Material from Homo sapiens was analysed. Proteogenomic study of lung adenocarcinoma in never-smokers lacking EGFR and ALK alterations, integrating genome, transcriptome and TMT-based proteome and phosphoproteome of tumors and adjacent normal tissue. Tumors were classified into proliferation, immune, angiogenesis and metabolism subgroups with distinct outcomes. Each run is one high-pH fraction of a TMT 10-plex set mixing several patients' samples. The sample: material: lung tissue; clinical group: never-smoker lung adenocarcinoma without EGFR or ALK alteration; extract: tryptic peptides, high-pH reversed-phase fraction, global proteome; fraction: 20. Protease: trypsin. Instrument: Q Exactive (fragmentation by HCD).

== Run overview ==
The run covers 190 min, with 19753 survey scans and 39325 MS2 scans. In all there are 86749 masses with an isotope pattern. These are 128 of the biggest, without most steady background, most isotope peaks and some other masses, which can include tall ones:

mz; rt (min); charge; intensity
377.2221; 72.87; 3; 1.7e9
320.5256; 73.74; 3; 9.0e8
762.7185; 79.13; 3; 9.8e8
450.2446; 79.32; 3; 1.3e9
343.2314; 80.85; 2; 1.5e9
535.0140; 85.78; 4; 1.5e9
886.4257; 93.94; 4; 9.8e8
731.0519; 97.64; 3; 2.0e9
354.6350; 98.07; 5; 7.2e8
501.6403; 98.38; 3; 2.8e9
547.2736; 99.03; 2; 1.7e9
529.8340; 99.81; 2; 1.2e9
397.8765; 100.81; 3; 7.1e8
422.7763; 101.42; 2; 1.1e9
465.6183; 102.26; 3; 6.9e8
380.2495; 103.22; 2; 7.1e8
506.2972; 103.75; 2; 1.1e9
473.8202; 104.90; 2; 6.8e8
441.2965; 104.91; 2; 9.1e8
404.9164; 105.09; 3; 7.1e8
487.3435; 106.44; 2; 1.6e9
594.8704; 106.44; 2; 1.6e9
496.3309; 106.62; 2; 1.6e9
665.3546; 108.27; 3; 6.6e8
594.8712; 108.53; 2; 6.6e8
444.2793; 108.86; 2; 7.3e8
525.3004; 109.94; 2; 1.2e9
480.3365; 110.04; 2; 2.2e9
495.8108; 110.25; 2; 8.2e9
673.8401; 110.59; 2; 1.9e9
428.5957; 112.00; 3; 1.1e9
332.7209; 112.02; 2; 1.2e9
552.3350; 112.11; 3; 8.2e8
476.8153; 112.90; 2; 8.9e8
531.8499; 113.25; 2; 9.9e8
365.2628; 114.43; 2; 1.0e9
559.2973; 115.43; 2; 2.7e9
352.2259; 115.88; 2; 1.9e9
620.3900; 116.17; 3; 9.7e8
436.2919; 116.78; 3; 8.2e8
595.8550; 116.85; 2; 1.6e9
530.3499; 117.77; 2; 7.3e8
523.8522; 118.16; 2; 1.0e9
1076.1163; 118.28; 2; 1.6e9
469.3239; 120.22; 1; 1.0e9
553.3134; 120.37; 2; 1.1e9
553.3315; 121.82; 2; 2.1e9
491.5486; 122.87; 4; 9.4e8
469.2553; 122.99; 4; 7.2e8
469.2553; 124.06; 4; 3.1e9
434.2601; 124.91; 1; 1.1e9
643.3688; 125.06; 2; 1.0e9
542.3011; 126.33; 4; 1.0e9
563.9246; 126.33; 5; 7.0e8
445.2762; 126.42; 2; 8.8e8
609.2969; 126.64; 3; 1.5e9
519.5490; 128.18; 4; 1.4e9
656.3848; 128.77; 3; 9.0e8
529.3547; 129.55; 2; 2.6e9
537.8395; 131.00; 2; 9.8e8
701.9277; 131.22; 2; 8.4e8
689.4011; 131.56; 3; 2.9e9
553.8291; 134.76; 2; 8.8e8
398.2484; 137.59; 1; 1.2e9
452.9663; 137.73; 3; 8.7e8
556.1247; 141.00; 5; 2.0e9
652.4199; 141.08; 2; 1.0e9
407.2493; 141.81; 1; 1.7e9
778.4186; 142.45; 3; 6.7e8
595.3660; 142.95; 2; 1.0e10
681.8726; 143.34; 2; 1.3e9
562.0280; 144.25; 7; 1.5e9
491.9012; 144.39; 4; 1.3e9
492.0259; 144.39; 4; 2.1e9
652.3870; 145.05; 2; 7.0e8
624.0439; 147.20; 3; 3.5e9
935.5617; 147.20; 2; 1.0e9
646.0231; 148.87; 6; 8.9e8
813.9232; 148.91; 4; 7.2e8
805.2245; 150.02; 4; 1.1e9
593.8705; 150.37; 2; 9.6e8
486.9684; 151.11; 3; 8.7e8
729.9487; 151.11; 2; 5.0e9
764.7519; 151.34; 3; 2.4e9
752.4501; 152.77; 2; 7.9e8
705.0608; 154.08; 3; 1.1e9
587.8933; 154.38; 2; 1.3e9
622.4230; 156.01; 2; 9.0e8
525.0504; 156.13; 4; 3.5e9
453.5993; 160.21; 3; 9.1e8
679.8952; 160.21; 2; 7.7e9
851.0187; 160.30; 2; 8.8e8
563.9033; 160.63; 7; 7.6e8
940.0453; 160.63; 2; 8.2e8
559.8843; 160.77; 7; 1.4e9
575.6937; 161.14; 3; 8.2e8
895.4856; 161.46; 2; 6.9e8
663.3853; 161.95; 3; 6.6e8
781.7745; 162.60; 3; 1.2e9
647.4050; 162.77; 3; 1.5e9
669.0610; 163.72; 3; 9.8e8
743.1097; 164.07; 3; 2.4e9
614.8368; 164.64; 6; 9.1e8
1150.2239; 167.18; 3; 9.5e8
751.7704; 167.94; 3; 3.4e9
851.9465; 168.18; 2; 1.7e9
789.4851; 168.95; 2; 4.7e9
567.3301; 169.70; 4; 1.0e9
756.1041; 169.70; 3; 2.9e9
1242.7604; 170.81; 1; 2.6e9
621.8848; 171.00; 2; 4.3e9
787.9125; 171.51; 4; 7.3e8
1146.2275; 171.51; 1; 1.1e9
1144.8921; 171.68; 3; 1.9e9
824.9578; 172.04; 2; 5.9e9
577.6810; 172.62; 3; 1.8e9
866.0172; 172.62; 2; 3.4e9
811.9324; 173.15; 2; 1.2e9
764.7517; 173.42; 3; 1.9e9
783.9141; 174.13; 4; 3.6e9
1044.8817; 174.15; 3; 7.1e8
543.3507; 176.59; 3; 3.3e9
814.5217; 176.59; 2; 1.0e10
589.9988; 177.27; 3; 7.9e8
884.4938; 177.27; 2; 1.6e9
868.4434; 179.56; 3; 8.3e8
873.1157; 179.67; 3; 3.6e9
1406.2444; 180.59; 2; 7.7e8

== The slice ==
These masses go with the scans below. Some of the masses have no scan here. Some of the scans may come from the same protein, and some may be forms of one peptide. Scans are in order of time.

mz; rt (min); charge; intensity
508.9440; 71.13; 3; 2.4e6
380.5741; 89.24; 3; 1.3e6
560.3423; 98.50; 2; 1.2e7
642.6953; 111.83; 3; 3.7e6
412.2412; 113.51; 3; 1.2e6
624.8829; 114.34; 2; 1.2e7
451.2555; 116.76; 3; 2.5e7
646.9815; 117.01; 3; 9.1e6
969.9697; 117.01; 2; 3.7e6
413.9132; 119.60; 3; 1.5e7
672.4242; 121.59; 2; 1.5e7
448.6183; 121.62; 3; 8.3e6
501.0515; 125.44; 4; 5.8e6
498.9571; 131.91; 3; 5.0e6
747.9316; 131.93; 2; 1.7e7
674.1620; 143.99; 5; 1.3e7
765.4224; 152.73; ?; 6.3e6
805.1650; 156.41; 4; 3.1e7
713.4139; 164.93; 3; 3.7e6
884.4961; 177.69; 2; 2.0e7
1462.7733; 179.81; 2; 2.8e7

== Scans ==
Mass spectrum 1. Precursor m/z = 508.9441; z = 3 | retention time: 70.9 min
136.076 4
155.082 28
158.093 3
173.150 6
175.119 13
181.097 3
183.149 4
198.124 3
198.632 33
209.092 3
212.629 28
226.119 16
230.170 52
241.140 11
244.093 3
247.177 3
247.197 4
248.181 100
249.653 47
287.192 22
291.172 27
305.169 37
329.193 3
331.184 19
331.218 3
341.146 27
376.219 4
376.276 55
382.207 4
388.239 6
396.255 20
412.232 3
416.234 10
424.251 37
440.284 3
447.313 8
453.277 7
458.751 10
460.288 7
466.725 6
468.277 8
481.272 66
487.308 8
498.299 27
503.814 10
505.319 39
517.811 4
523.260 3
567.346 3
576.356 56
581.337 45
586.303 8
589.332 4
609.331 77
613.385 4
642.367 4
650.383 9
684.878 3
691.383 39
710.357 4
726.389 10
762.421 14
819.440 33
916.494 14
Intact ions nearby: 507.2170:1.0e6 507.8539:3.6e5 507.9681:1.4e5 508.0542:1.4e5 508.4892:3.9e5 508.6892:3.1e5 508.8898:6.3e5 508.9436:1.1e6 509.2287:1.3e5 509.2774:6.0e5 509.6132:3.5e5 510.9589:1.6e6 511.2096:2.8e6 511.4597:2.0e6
Likeliest peptide: [TMT6plex]-GHGQPGADAEK[TMT6plex] - secure
Source protein: Breakpoint cluster region protein (BCR, P11274)
Peaks accounted for: y1 (376.276) | y2 (505.319) | y3 (576.356) | y4 (691.383) | y5 (762.421) | y6 (819.440) | y7 (916.494) | y7++ (458.751) | b1 (287.192) | b2 (424.251) | b2++ (212.629) | b3 (481.272) | b3++ (241.140) | b4 (609.331) | b4++ (305.169) | b6++ (382.207) | y2-H2O (487.308) | b8-NH3++ (466.725) | a2 (396.255) | a3 (453.277) | a4 (581.337) | PG internal (155.082) | QP-CO internal (198.124) | QP internal (226.119) | GAD internal (244.093) | PGAD internal (341.146) | cleaved tag (230.170)

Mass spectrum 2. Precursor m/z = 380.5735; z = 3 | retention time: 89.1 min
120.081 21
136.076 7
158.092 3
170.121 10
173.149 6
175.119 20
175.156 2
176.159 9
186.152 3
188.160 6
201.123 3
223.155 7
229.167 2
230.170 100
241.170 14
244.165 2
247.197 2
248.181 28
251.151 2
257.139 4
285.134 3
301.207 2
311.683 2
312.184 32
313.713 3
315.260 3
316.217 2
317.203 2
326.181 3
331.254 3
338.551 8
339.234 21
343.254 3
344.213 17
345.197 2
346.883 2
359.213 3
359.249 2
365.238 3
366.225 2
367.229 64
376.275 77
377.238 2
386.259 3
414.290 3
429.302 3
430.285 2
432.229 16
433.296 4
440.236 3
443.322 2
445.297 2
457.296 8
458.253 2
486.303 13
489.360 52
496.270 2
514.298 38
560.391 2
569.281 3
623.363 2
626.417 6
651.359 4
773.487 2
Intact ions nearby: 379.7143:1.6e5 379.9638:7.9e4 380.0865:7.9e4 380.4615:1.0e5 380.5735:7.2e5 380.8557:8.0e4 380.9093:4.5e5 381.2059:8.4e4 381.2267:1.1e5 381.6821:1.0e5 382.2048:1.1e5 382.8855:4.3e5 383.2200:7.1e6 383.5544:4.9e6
Likeliest peptide: no confident match

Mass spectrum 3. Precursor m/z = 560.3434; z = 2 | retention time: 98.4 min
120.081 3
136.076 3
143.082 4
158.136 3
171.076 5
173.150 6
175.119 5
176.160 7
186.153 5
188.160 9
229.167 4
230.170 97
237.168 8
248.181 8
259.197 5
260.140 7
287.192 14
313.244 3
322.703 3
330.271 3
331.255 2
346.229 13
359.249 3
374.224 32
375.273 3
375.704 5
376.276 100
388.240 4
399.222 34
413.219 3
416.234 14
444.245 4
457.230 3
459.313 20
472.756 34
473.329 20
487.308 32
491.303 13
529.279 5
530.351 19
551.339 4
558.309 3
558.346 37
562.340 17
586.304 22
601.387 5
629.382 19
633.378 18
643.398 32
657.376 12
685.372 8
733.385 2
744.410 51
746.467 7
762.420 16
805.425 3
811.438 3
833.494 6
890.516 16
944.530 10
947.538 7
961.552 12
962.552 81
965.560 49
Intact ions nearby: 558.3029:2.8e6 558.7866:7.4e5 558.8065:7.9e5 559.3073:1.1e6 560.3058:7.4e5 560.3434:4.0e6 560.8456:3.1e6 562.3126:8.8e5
Likeliest peptide: [TMT6plex]-GSLAADK[TMT6plex] - secure
Source protein: Peroxisomal multifunctional enzyme type 2 (HSD17B4, P51659)
Peaks accounted for: y1 (376.276) | y2 (491.303) | y3 (562.340) | y4 (633.378) | y5 (746.467) | y6 (833.494) | b1 (287.192) | b2 (374.224) | b3 (487.308) | b4 (558.346) | b5 (629.382) | b6 (744.410) | y1-NH3 (359.249) | a1 (259.197) | a2 (346.229) | a3 (459.313) | a4 (530.351) | a5 (601.387) | p-H2O++ (551.339) | cleaved tag (230.170)

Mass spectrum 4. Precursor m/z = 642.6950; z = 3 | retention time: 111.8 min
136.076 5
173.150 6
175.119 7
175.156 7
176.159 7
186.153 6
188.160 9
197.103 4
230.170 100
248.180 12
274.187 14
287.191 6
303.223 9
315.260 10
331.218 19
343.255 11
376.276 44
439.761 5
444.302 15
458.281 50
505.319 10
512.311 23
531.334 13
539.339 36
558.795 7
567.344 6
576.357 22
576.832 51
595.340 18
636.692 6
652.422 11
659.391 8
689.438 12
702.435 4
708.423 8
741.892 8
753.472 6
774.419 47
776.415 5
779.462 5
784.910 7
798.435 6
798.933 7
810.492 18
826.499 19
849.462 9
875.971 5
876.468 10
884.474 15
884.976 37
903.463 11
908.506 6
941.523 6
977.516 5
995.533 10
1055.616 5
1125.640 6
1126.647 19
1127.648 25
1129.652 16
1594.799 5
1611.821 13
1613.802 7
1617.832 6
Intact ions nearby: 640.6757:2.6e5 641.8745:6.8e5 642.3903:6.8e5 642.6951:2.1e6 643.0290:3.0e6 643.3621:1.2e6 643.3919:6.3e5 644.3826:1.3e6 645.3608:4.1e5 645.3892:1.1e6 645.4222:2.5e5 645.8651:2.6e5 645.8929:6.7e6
Likeliest peptide: [TMT6plex]-TLSQDEGRGTLYK[TMT6plex] - secure
Source protein: Pleckstrin homology domain-containing family A member 5 (PLEKHA5, Q9HAU0)
Peaks accounted for: y1 (376.276) | y2 (539.339) | y3 (652.422) | y4 (753.472) | y5 (810.492) | y7++ (512.311) | y8++ (576.832) | y11++ (741.892) | y12++ (798.435) | b1 (331.218) | b2 (444.302) | b3 (531.334) | b4 (659.391) | b5 (774.419) | b6 (903.463) | b8++ (558.795) | a1 (303.223) | p-H2O+++ (636.692) | imm. Y (136.076) | cleaved tag (230.170) | y12++ iso1 (798.933)
Likely also present: [TMT6plex]-LDHLAEK[TMT6plex] (2+), giving b2 (458.281) | y2 (505.319) | y3 (576.357) | b3 (595.340) | y4 (689.438) | b4 (708.423) | b5 (779.462) | y5 (826.499) | b6 (908.506) | y6 (941.523)

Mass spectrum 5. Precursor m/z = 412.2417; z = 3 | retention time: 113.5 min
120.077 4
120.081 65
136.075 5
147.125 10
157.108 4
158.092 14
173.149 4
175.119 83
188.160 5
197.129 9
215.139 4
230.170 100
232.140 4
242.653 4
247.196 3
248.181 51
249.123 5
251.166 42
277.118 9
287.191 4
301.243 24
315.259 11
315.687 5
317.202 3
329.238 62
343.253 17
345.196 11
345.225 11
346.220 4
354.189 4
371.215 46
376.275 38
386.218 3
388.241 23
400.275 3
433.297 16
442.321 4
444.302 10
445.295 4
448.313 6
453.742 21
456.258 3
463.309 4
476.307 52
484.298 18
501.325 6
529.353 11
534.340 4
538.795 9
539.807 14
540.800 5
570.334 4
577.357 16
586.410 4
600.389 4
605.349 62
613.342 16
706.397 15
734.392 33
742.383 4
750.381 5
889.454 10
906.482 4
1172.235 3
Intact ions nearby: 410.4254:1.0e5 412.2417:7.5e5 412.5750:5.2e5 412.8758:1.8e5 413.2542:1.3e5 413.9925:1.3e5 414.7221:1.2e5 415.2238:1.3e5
Likeliest peptide: [TMT6plex]-VFEEIGRR - secure
Source protein: Peroxisomal multifunctional enzyme type 2 (HSD17B4, P51659)
Peaks accounted for: y1 (175.119) | y3 (388.241) | y4 (501.325) | y4++ (251.166) | y5++ (315.687) | y7 (906.482) | y7++ (453.742) | b1 (329.238) | b2 (476.307) | b3 (605.349) | b4 (734.392) | y1-H2O (157.108) | y1-NH3 (158.092) | y3-NH3 (371.215) | y4-NH3 (484.298) | y4-NH3++ (242.653) | y5-NH3 (613.342) | y6-NH3 (742.383) | y7-NH3 (889.454) | a1 (301.243) | a2 (448.313) | a3 (577.357) | a4 (706.397) | FE-CO internal (249.123) | FE internal (277.118) | EIGR internal (456.258) | imm. F (120.081) | cleaved tag (230.170)

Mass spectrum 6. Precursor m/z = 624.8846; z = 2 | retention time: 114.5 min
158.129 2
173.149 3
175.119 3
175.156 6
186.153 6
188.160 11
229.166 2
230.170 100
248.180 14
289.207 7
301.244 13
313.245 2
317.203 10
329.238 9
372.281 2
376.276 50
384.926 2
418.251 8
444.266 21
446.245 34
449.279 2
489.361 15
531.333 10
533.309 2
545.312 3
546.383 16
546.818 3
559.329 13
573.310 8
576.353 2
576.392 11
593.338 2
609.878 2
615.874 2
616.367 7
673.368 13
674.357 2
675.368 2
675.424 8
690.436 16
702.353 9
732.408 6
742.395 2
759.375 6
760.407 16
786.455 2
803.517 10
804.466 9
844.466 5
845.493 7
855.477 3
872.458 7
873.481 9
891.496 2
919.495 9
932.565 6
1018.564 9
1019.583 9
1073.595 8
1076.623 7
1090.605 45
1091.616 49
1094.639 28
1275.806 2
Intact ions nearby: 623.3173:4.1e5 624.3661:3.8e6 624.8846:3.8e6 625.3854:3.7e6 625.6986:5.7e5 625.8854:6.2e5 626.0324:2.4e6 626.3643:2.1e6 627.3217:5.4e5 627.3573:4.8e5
Likeliest peptide: [TMT6plex]-SEINSLK[TMT6plex] - secure
Source protein: Peroxisomal membrane protein PEX14 (PEX14, O75381) (or a close relative)
Peaks accounted for: y1 (376.276) | y2 (489.361) | y3 (576.392) | y4 (690.436) | y5 (803.517) | y6 (932.565) | b1 (317.203) | b2 (446.245) | b3 (559.329) | b4 (673.368) | b5 (760.407) | b6 (873.481) | b5-H2O (742.395) | b6-H2O (855.477) | a1 (289.207) | a2 (418.251) | a3 (531.333) | a5 (732.408) | a6 (845.493) | p-H2O++ (615.874) | p-NH3++ (616.367) | cleaved tag (230.170)
Likely also present: [TMT6plex]-VDEEGLK[TMT6plex] (2+), giving b2 (444.266) | y3 (546.383) | b3 (573.310) | y4 (675.424) | b4 (702.353) | b5 (759.375) | y5 (804.466) | b6 (872.458) | y6 (919.495)

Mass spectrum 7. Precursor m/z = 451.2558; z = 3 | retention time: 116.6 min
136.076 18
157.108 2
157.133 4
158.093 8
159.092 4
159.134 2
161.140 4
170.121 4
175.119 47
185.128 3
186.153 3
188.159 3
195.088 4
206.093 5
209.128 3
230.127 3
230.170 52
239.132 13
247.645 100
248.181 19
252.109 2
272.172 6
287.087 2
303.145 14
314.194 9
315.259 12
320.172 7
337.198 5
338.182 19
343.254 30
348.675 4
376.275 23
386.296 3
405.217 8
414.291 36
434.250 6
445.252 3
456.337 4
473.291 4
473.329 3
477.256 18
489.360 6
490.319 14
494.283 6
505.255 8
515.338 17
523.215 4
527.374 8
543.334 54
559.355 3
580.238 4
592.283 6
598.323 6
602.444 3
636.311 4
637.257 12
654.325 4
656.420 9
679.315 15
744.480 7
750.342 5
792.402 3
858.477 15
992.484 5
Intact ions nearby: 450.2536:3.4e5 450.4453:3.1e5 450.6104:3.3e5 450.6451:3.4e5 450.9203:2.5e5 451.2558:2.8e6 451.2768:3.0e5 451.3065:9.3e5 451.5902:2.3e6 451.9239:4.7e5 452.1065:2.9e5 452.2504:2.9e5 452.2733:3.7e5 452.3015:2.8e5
Likeliest peptide: [TMT6plex]-LAELSDYRR - secure
Source protein: RNA-binding protein 14 (RBM14, Q96PK6)
Peaks accounted for: y1 (175.119) | y3 (494.283) | y3++ (247.645) | y5++ (348.675) | y6++ (405.217) | y8++ (505.255) | b1 (343.254) | b2 (414.291) | b3 (543.334) | b4 (656.420) | b6 (858.477) | y1-H2O (157.108) | y1-NH3 (158.093) | y2-NH3 (314.194) | y3-NH3 (477.256) | y3-NH3++ (239.132) | y4-NH3 (592.283) | y5-NH3 (679.315) | y6-NH3 (792.402) | y8-NH3 (992.484) | a1 (315.259) | a2 (386.296) | a3 (515.338) | p-H2O+++ (445.252) | YR internal (320.172) | imm. Y (136.076) | cleaved tag (230.170)

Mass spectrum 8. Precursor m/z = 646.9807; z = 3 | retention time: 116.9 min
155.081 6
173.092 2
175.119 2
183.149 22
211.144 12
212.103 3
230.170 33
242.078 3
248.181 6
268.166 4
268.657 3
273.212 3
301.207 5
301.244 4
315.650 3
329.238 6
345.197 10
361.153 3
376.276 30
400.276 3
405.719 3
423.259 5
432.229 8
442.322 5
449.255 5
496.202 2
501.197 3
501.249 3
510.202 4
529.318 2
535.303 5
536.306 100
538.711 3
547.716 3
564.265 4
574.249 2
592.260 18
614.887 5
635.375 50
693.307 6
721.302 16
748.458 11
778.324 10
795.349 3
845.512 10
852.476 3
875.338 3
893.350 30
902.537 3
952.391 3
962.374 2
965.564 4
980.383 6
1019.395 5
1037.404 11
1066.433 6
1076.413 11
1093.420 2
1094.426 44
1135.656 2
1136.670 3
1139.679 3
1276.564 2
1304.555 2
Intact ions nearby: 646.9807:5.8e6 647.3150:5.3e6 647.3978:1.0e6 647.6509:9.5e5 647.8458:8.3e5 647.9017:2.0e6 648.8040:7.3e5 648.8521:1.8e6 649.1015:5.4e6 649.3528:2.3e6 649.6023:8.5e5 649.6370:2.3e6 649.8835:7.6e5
Likeliest peptide: [TMT6plex]-DSC[Carbamidomethyl]Q[Deamidated]GDSGGPLVC[Carbamidomethyl]K[TMT6plex] - secure
Source protein: Tryptase beta-2 (TPSB2, P20231) (or a close relative)
Peaks accounted for: y1 (376.276) | y2 (536.306) | y2++ (268.657) | y3 (635.375) | y4 (748.458) | y5 (845.512) | y5++ (423.259) | y6 (902.537) | b1 (345.197) | b2 (432.229) | b3 (592.260) | b4 (721.302) | b5 (778.324) | b6 (893.350) | b7 (980.383) | b8 (1037.404) | b9 (1094.426) | b11 (1304.555) | b3-H2O (574.249) | b6-H2O (875.338) | b7-H2O (962.374) | b8-H2O (1019.395) | b9-H2O (1076.413) | a3 (564.265) | a4 (693.307) | a7 (952.391) | a9 (1066.433) | a11 (1276.564) | GP internal (155.081) | PL-CO internal (183.149) | PL internal (211.144) | GGP internal (212.103) | GPL internal (268.166) | cleaved tag (230.170)

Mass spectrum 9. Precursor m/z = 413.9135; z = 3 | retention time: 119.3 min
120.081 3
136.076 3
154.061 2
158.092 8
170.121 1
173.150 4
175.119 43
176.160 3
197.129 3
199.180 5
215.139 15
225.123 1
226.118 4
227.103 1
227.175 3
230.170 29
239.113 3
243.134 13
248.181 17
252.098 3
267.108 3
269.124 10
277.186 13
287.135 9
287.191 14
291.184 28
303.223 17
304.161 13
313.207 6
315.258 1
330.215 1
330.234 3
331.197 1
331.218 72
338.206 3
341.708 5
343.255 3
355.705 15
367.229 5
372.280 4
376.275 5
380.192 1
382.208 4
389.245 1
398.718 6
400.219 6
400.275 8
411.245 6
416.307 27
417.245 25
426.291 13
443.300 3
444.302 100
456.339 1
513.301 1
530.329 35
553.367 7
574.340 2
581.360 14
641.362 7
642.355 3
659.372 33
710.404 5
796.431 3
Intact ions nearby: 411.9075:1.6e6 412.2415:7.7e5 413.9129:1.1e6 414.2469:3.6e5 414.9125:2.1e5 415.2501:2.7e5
Likeliest peptide: [TMT6plex]-TLHELLER - secure
Source protein: SAM and SH3 domain-containing protein 3 (SASH3, O75995)
Peaks accounted for: y1 (175.119) | y2 (304.161) | y3 (417.245) | y4 (530.329) | y5 (659.372) | y6 (796.431) | y6++ (398.718) | b1 (331.218) | b2 (444.302) | b3 (581.360) | b3++ (291.184) | b4 (710.404) | b4++ (355.705) | y1-NH3 (158.092) | y2-NH3 (287.135) | y3-NH3 (400.219) | y4-NH3 (513.301) | y5-H2O (641.362) | b2-H2O (426.291) | a1 (303.223) | a2 (416.307) | a3 (553.367) | LL-CO internal (199.180) | EL-CO internal (215.139) | EL-H2O internal (225.123) | LL internal (227.175) | HE-CO internal (239.113) | EL internal (243.134) | HE internal (267.108) | LHE internal (380.192) | cleaved tag (230.170)

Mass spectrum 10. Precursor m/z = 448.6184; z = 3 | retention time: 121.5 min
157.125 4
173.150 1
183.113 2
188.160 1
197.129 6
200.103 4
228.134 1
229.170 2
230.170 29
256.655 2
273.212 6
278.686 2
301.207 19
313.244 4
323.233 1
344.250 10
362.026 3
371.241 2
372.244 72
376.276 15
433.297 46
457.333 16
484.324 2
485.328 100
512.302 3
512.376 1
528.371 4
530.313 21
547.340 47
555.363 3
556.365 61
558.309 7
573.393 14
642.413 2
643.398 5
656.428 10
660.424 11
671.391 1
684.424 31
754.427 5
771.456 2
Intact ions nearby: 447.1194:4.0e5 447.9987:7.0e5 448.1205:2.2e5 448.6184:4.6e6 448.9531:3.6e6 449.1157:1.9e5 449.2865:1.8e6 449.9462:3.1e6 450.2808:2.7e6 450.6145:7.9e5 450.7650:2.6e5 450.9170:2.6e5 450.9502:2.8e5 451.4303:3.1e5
Likeliest peptide: [TMT6plex]-AAIAQLNGK[TMT6plex] - secure
Source protein: RNA-binding protein 14 (RBM14, Q96PK6)
Peaks accounted for: y1 (376.276) | y2 (433.297) | y3 (547.340) | y4 (660.424) | b1 (301.207) | b2 (372.244) | b3 (485.328) | b4 (556.365) | b5 (684.424) | y3-NH3 (530.313) | y4-H2O (642.413) | y4-NH3 (643.398) | y5-NH3 (771.456) | a1 (273.212) | a2 (344.250) | a3 (457.333) | a4 (528.371) | a5 (656.428) | AQ internal (200.103) | LN internal (228.134) | cleaved tag (230.170)

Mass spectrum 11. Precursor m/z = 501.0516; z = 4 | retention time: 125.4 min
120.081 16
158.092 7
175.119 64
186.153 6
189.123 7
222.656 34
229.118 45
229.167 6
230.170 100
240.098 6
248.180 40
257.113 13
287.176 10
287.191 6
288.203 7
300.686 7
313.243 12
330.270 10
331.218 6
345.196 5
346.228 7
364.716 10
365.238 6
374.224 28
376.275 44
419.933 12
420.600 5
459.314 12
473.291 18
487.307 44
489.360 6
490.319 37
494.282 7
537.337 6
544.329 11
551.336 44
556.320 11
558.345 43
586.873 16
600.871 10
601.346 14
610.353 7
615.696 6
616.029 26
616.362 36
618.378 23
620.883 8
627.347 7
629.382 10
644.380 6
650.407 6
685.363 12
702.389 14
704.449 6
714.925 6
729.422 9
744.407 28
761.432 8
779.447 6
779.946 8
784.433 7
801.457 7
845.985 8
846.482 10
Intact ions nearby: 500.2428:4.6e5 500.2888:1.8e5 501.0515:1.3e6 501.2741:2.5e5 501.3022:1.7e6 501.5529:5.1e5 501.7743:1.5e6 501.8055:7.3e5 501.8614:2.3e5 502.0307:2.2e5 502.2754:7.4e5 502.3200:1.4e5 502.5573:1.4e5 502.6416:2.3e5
Compared with scan 3, this peptide measures about 881.51 Da heavier. Shared peaks include scan 3's b1, b2, b3, b4, b5 and b6.
Likeliest peptide: [TMT6plex]-GSLAADK[TMT6plex]VVEEIRR - secure
Source protein: Peroxisomal multifunctional enzyme type 2 (HSD17B4, P51659)
Peaks accounted for: y1 (175.119) | y2 (331.218) | y3++ (222.656) | y4++ (287.176) | y5 (702.389) | y6 (801.457) | y8+++ (419.933) | b1 (287.191) | b2 (374.224) | b3 (487.307) | b4 (558.345) | b5 (629.382) | b6 (744.407) | b7++ (551.336) | b8++ (600.871) | b9++ (650.407) | b10++ (714.925) | b11++ (779.447) | y1-NH3 (158.092) | y4-NH3 (556.320) | y5-NH3 (685.363) | y6-NH3 (784.433) | y8-NH3++ (620.883) | a2 (346.228) | a3 (459.314) | VE internal (229.118) | DK[TMT6plex] internal (473.291) | ADK[TMT6plex] internal (544.329) | cleaved tag (230.170) | b11++ iso1 (779.946)

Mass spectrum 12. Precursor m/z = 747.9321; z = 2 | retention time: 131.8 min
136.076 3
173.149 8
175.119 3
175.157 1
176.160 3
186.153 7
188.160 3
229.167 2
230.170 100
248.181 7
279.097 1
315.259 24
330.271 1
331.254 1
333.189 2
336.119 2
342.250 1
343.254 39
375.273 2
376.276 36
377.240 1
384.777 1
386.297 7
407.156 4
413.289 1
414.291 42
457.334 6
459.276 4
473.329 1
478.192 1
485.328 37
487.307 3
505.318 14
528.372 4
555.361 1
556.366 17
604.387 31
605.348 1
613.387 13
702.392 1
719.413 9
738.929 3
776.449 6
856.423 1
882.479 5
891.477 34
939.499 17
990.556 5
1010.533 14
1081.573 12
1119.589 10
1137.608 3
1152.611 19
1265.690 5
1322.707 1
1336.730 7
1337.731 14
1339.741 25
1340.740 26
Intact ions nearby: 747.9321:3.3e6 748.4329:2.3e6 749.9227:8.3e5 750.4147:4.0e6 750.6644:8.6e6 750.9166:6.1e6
Likeliest peptide: [TMT6plex]-LAAAGYDVEK[TMT6plex] - secure
Source protein: Histone H1.4 (H1-4, P10412) (or a close relative)
Peaks accounted for: y1 (376.276) | y2 (505.318) | y3 (604.387) | y4 (719.413) | y5 (882.479) | y6 (939.499) | y7 (1010.533) | y8 (1081.573) | y9 (1152.611) | b1 (343.254) | b2 (414.291) | b3 (485.328) | b4 (556.366) | b5 (613.387) | b6 (776.449) | b7 (891.477) | b9 (1119.589) | y2-H2O (487.307) | y4-NH3 (702.392) | a1 (315.259) | a2 (386.297) | a3 (457.334) | a4 (528.372) | p-H2O++ (738.929) | YD internal (279.097) | GYD internal (336.119) | AGYD internal (407.156) | imm. Y (136.076) | cleaved tag (230.170)

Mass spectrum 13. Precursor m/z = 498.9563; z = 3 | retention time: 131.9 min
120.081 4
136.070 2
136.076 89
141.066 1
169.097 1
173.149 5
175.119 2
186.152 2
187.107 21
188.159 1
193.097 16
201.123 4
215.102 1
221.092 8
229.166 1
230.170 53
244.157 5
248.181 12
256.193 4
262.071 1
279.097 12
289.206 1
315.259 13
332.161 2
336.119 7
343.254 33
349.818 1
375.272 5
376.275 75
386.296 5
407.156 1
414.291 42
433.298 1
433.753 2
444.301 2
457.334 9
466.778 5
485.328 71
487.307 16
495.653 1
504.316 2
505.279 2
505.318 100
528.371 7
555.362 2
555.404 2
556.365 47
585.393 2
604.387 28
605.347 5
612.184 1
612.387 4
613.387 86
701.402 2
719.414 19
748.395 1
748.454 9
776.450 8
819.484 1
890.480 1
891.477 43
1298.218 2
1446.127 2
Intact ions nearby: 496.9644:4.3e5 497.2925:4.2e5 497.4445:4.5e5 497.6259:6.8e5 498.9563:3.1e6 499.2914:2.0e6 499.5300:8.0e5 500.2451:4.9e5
The same neutral mass as scan 12, in a different charge state and at about the same time. The peaks in common include that scan's b4, b5, b6, b7, y1, y2, y3 and y4.
Likeliest peptide: [TMT6plex]-LAAAGYDVEK[TMT6plex] - secure
Source protein: Histone H1.4 (H1-4, P10412) (or a close relative)
Peaks accounted for: y1 (376.275) | y2 (505.318) | y3 (604.387) | y4 (719.414) | b1 (343.254) | b2 (414.291) | b3 (485.328) | b4 (556.365) | b5 (613.387) | b6 (776.450) | b7 (891.477) | y2-H2O (487.307) | y2-H2O++ (244.157) | y4-H2O (701.402) | a1 (315.259) | a2 (386.296) | a3 (457.334) | a4 (528.371) | a5 (585.393) | a6 (748.454) | DV-CO internal (187.107) | GY-CO internal (193.097) | DV internal (215.102) | GY internal (221.092) | YD internal (279.097) | GYD internal (336.119) | AGYD internal (407.156) | imm. Y (136.076) | cleaved tag (230.170)

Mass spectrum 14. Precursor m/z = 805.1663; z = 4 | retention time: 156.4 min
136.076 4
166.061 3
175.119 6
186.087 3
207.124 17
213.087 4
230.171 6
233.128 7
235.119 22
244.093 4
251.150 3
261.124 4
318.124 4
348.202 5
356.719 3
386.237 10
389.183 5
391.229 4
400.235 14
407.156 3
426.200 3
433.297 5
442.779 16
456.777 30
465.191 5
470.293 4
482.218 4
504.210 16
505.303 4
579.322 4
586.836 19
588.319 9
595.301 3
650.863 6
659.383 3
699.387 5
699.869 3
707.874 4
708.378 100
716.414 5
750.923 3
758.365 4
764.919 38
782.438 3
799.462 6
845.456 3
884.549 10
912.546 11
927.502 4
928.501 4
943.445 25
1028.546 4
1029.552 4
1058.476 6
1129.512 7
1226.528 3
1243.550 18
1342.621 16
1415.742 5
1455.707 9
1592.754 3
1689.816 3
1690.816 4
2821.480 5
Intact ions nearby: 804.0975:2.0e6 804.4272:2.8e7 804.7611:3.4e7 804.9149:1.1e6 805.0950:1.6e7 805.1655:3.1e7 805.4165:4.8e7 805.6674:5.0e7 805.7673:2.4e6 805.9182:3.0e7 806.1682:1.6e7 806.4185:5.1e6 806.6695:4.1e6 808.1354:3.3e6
Likeliest peptide: [TMT6plex]-RTPQSIPYQDLPHLVNADGQYLFC[Carbamidomethyl]R - secure
Source protein: Monoglyceride lipase (MGLL, Q99685)
Peaks accounted for: y1 (175.119) | y3 (482.218) | y4 (595.301) | y5 (758.365) | y7 (943.445) | y8 (1058.476) | y9 (1129.512) | y10 (1243.550) | y11 (1342.621) | y12 (1455.707) | y13 (1592.754) | y14 (1689.816) | b4++ (356.719) | b5 (799.462) | b5++ (400.235) | b6 (912.546) | b6++ (456.777) | b7++ (505.303) | b8++ (586.836) | b9++ (650.863) | b10 (1415.742) | b10++ (708.378) | b11++ (764.919) | b13+++ (588.319) | y2-NH3 (318.124) | y3-NH3 (465.191) | y10-NH3 (1226.528) | b2-NH3 (470.293) | b4-NH3++ (348.202) | b5-NH3 (782.438) | b5-H2O++ (391.229) | b10-NH3++ (699.869) | a6 (884.549) | NA internal (186.087) | PH-CO internal (207.124) | PY-CO internal (233.128) | PH internal (235.119) | QD internal (244.093) | HL internal (251.150) | PY internal (261.124) | PYQ internal (389.183) | YQD internal (407.156) | PYQD internal (504.210) | imm. Y (136.076) | cleaved tag (230.171) | y14 iso1 (1690.816)

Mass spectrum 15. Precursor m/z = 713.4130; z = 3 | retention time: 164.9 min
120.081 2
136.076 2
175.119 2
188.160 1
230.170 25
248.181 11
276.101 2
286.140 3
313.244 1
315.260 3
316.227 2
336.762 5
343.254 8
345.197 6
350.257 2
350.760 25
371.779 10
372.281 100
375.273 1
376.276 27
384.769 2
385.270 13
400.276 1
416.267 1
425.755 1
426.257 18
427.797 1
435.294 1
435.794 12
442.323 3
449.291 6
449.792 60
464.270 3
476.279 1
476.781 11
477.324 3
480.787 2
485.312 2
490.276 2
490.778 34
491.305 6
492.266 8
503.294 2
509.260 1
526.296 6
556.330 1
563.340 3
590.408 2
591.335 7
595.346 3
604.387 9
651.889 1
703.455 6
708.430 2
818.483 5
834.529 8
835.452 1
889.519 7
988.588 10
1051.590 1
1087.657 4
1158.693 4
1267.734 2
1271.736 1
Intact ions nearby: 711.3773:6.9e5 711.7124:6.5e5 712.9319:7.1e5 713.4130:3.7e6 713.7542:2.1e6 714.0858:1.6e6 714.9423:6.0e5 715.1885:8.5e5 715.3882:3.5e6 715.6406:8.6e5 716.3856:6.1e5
Likeliest peptide: [TMT6plex]-LK[TMT6plex]C[Trioxidation]EAVVADVLDK[TMT6plex] - probable
Source protein: Peroxisomal multifunctional enzyme type 2 (HSD17B4, P51659)
Peaks accounted for: y1 (376.276) | y2 (491.305) | y3 (604.387) | y4 (703.455) | y5 (818.483) | y6 (889.519) | y7 (988.588) | y8 (1087.657) | y9 (1158.693) | b1 (343.254) | b2++ (350.760) | b3++ (426.257) | b4++ (490.778) | b5 (1051.590) | b5++ (526.296) | a1 (315.260) | VAD internal (286.140) | cleaved tag (230.170)

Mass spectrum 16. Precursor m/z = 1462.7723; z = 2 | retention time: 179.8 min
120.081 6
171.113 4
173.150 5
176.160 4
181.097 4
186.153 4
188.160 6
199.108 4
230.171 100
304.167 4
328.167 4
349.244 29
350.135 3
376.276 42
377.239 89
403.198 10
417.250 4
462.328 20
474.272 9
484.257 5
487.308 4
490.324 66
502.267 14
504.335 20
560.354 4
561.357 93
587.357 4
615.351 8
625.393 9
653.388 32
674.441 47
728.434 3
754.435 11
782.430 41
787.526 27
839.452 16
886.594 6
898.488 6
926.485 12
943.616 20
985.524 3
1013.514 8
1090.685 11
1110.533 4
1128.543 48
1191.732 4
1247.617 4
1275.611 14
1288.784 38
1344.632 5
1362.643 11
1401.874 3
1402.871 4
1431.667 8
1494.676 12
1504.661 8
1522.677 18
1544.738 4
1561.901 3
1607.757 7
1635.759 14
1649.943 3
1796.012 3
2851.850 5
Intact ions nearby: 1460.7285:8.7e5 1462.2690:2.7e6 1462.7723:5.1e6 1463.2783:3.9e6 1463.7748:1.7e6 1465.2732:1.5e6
Likeliest peptide: [TMT6plex]-FIYEGSSDFSC[Carbamidomethyl]LPTFGVIIGQK[TMT6plex] at M+1 - secure
Source protein: Peroxisomal multifunctional enzyme type 2 (HSD17B4, P51659)
Peaks accounted for: y1 (376.276) | y2 (504.335) | y3 (561.357) | y4 (674.441) | y5 (787.526) | y6 (886.594) | y7 (943.616) | y8 (1090.685) | y9 (1191.732) | y10 (1288.784) | y11 (1401.874) | y12 (1561.901) | y14 (1796.012) | b1 (377.239) | b2 (490.324) | b3 (653.388) | b4 (782.430) | b5 (839.452) | b6 (926.485) | b7 (1013.514) | b8 (1128.543) | b9 (1275.611) | b10 (1362.643) | b11 (1522.677) | b12 (1635.759) | y2-NH3 (487.308) | b8-H2O (1110.533) | b10-H2O (1344.632) | b11-H2O (1504.661) | a1 (349.244) | a2 (462.328) | a3 (625.393) | a4 (754.435) | a6 (898.488) | a7 (985.524) | a9 (1247.617) | a11 (1494.676) | a12 (1607.757) | IG internal (171.113) | PT-H2O internal (181.097) | PT internal (199.108) | FGV internal (304.167) | YEG internal (350.135) | PTFG internal (403.198) | FGVI internal (417.250) | PTFGV internal (502.267) | PTFGVI internal (615.351) | imm. F (120.081) | cleaved tag (230.171) | y11 iso1 (1402.871)

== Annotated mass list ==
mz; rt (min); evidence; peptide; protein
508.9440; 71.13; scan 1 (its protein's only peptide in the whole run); [TMT6plex]-GHGQPGADAEK[TMT6plex]; BCR (rests on one peptide)
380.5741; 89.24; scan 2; unknown; -
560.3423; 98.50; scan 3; [TMT6plex]-GSLAADK[TMT6plex]; HSD17B4
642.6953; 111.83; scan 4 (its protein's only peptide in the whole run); [TMT6plex]-TLSQDEGRGTLYK[TMT6plex]; PLEKHA5 (rests on one peptide)
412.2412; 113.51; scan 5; [TMT6plex]-VFEEIGRR; HSD17B4
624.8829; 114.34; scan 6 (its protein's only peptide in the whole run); [TMT6plex]-SEINSLK[TMT6plex]; PEX14 (or a close relative) (rests on one peptide)
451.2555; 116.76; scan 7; [TMT6plex]-LAELSDYRR; RBM14
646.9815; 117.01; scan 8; [TMT6plex]-DSC[Carbamidomethyl]Q[Deamidated]GDSGGPLVC[Carbamidomethyl]K[TMT6plex]; TPSB2 (or a close relative)
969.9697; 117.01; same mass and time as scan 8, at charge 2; [TMT6plex]-DSC[Carbamidomethyl]Q[Deamidated]GDSGGPLVC[Carbamidomethyl]K[TMT6plex]; TPSB2 (or a close relative)
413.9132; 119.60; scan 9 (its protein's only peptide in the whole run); [TMT6plex]-TLHELLER; SASH3 (rests on one peptide)
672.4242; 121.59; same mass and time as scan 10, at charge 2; [TMT6plex]-AAIAQLNGK[TMT6plex]; RBM14
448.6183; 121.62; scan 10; [TMT6plex]-AAIAQLNGK[TMT6plex]; RBM14
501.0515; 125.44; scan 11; [TMT6plex]-GSLAADK[TMT6plex]VVEEIRR; HSD17B4
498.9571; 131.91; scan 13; [TMT6plex]-LAAAGYDVEK[TMT6plex]; H1-4 (or a close relative)
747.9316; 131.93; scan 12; [TMT6plex]-LAAAGYDVEK[TMT6plex]; H1-4 (or a close relative)
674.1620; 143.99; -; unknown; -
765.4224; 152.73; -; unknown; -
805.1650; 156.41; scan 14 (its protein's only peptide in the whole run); [TMT6plex]-RTPQSIPYQDLPHLVNADGQYLFC[Carbamidomethyl]R; MGLL (rests on one peptide)
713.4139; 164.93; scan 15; [TMT6plex]-LK[TMT6plex]C[Trioxidation]EAVVADVLDK[TMT6plex]; HSD17B4
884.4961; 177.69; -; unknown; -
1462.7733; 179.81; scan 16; [TMT6plex]-FIYEGSSDFSC[Carbamidomethyl]LPTFGVIIGQK[TMT6plex] at M+1; HSD17B4

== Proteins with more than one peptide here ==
- Scans 3, 5, 11, 15 and 16: 5 peptides of Peroxisomal multifunctional enzyme type 2 (HSD17B4, P51659). These scans cover residues 51-64, 363-384, 423-435 and 627-634 of its 736 residues.
- Scans 7 and 10: 2 peptides of RNA-binding protein 14 (RBM14, Q96PK6). These scans cover residues 127-135 and 608-616 of its 669 residues.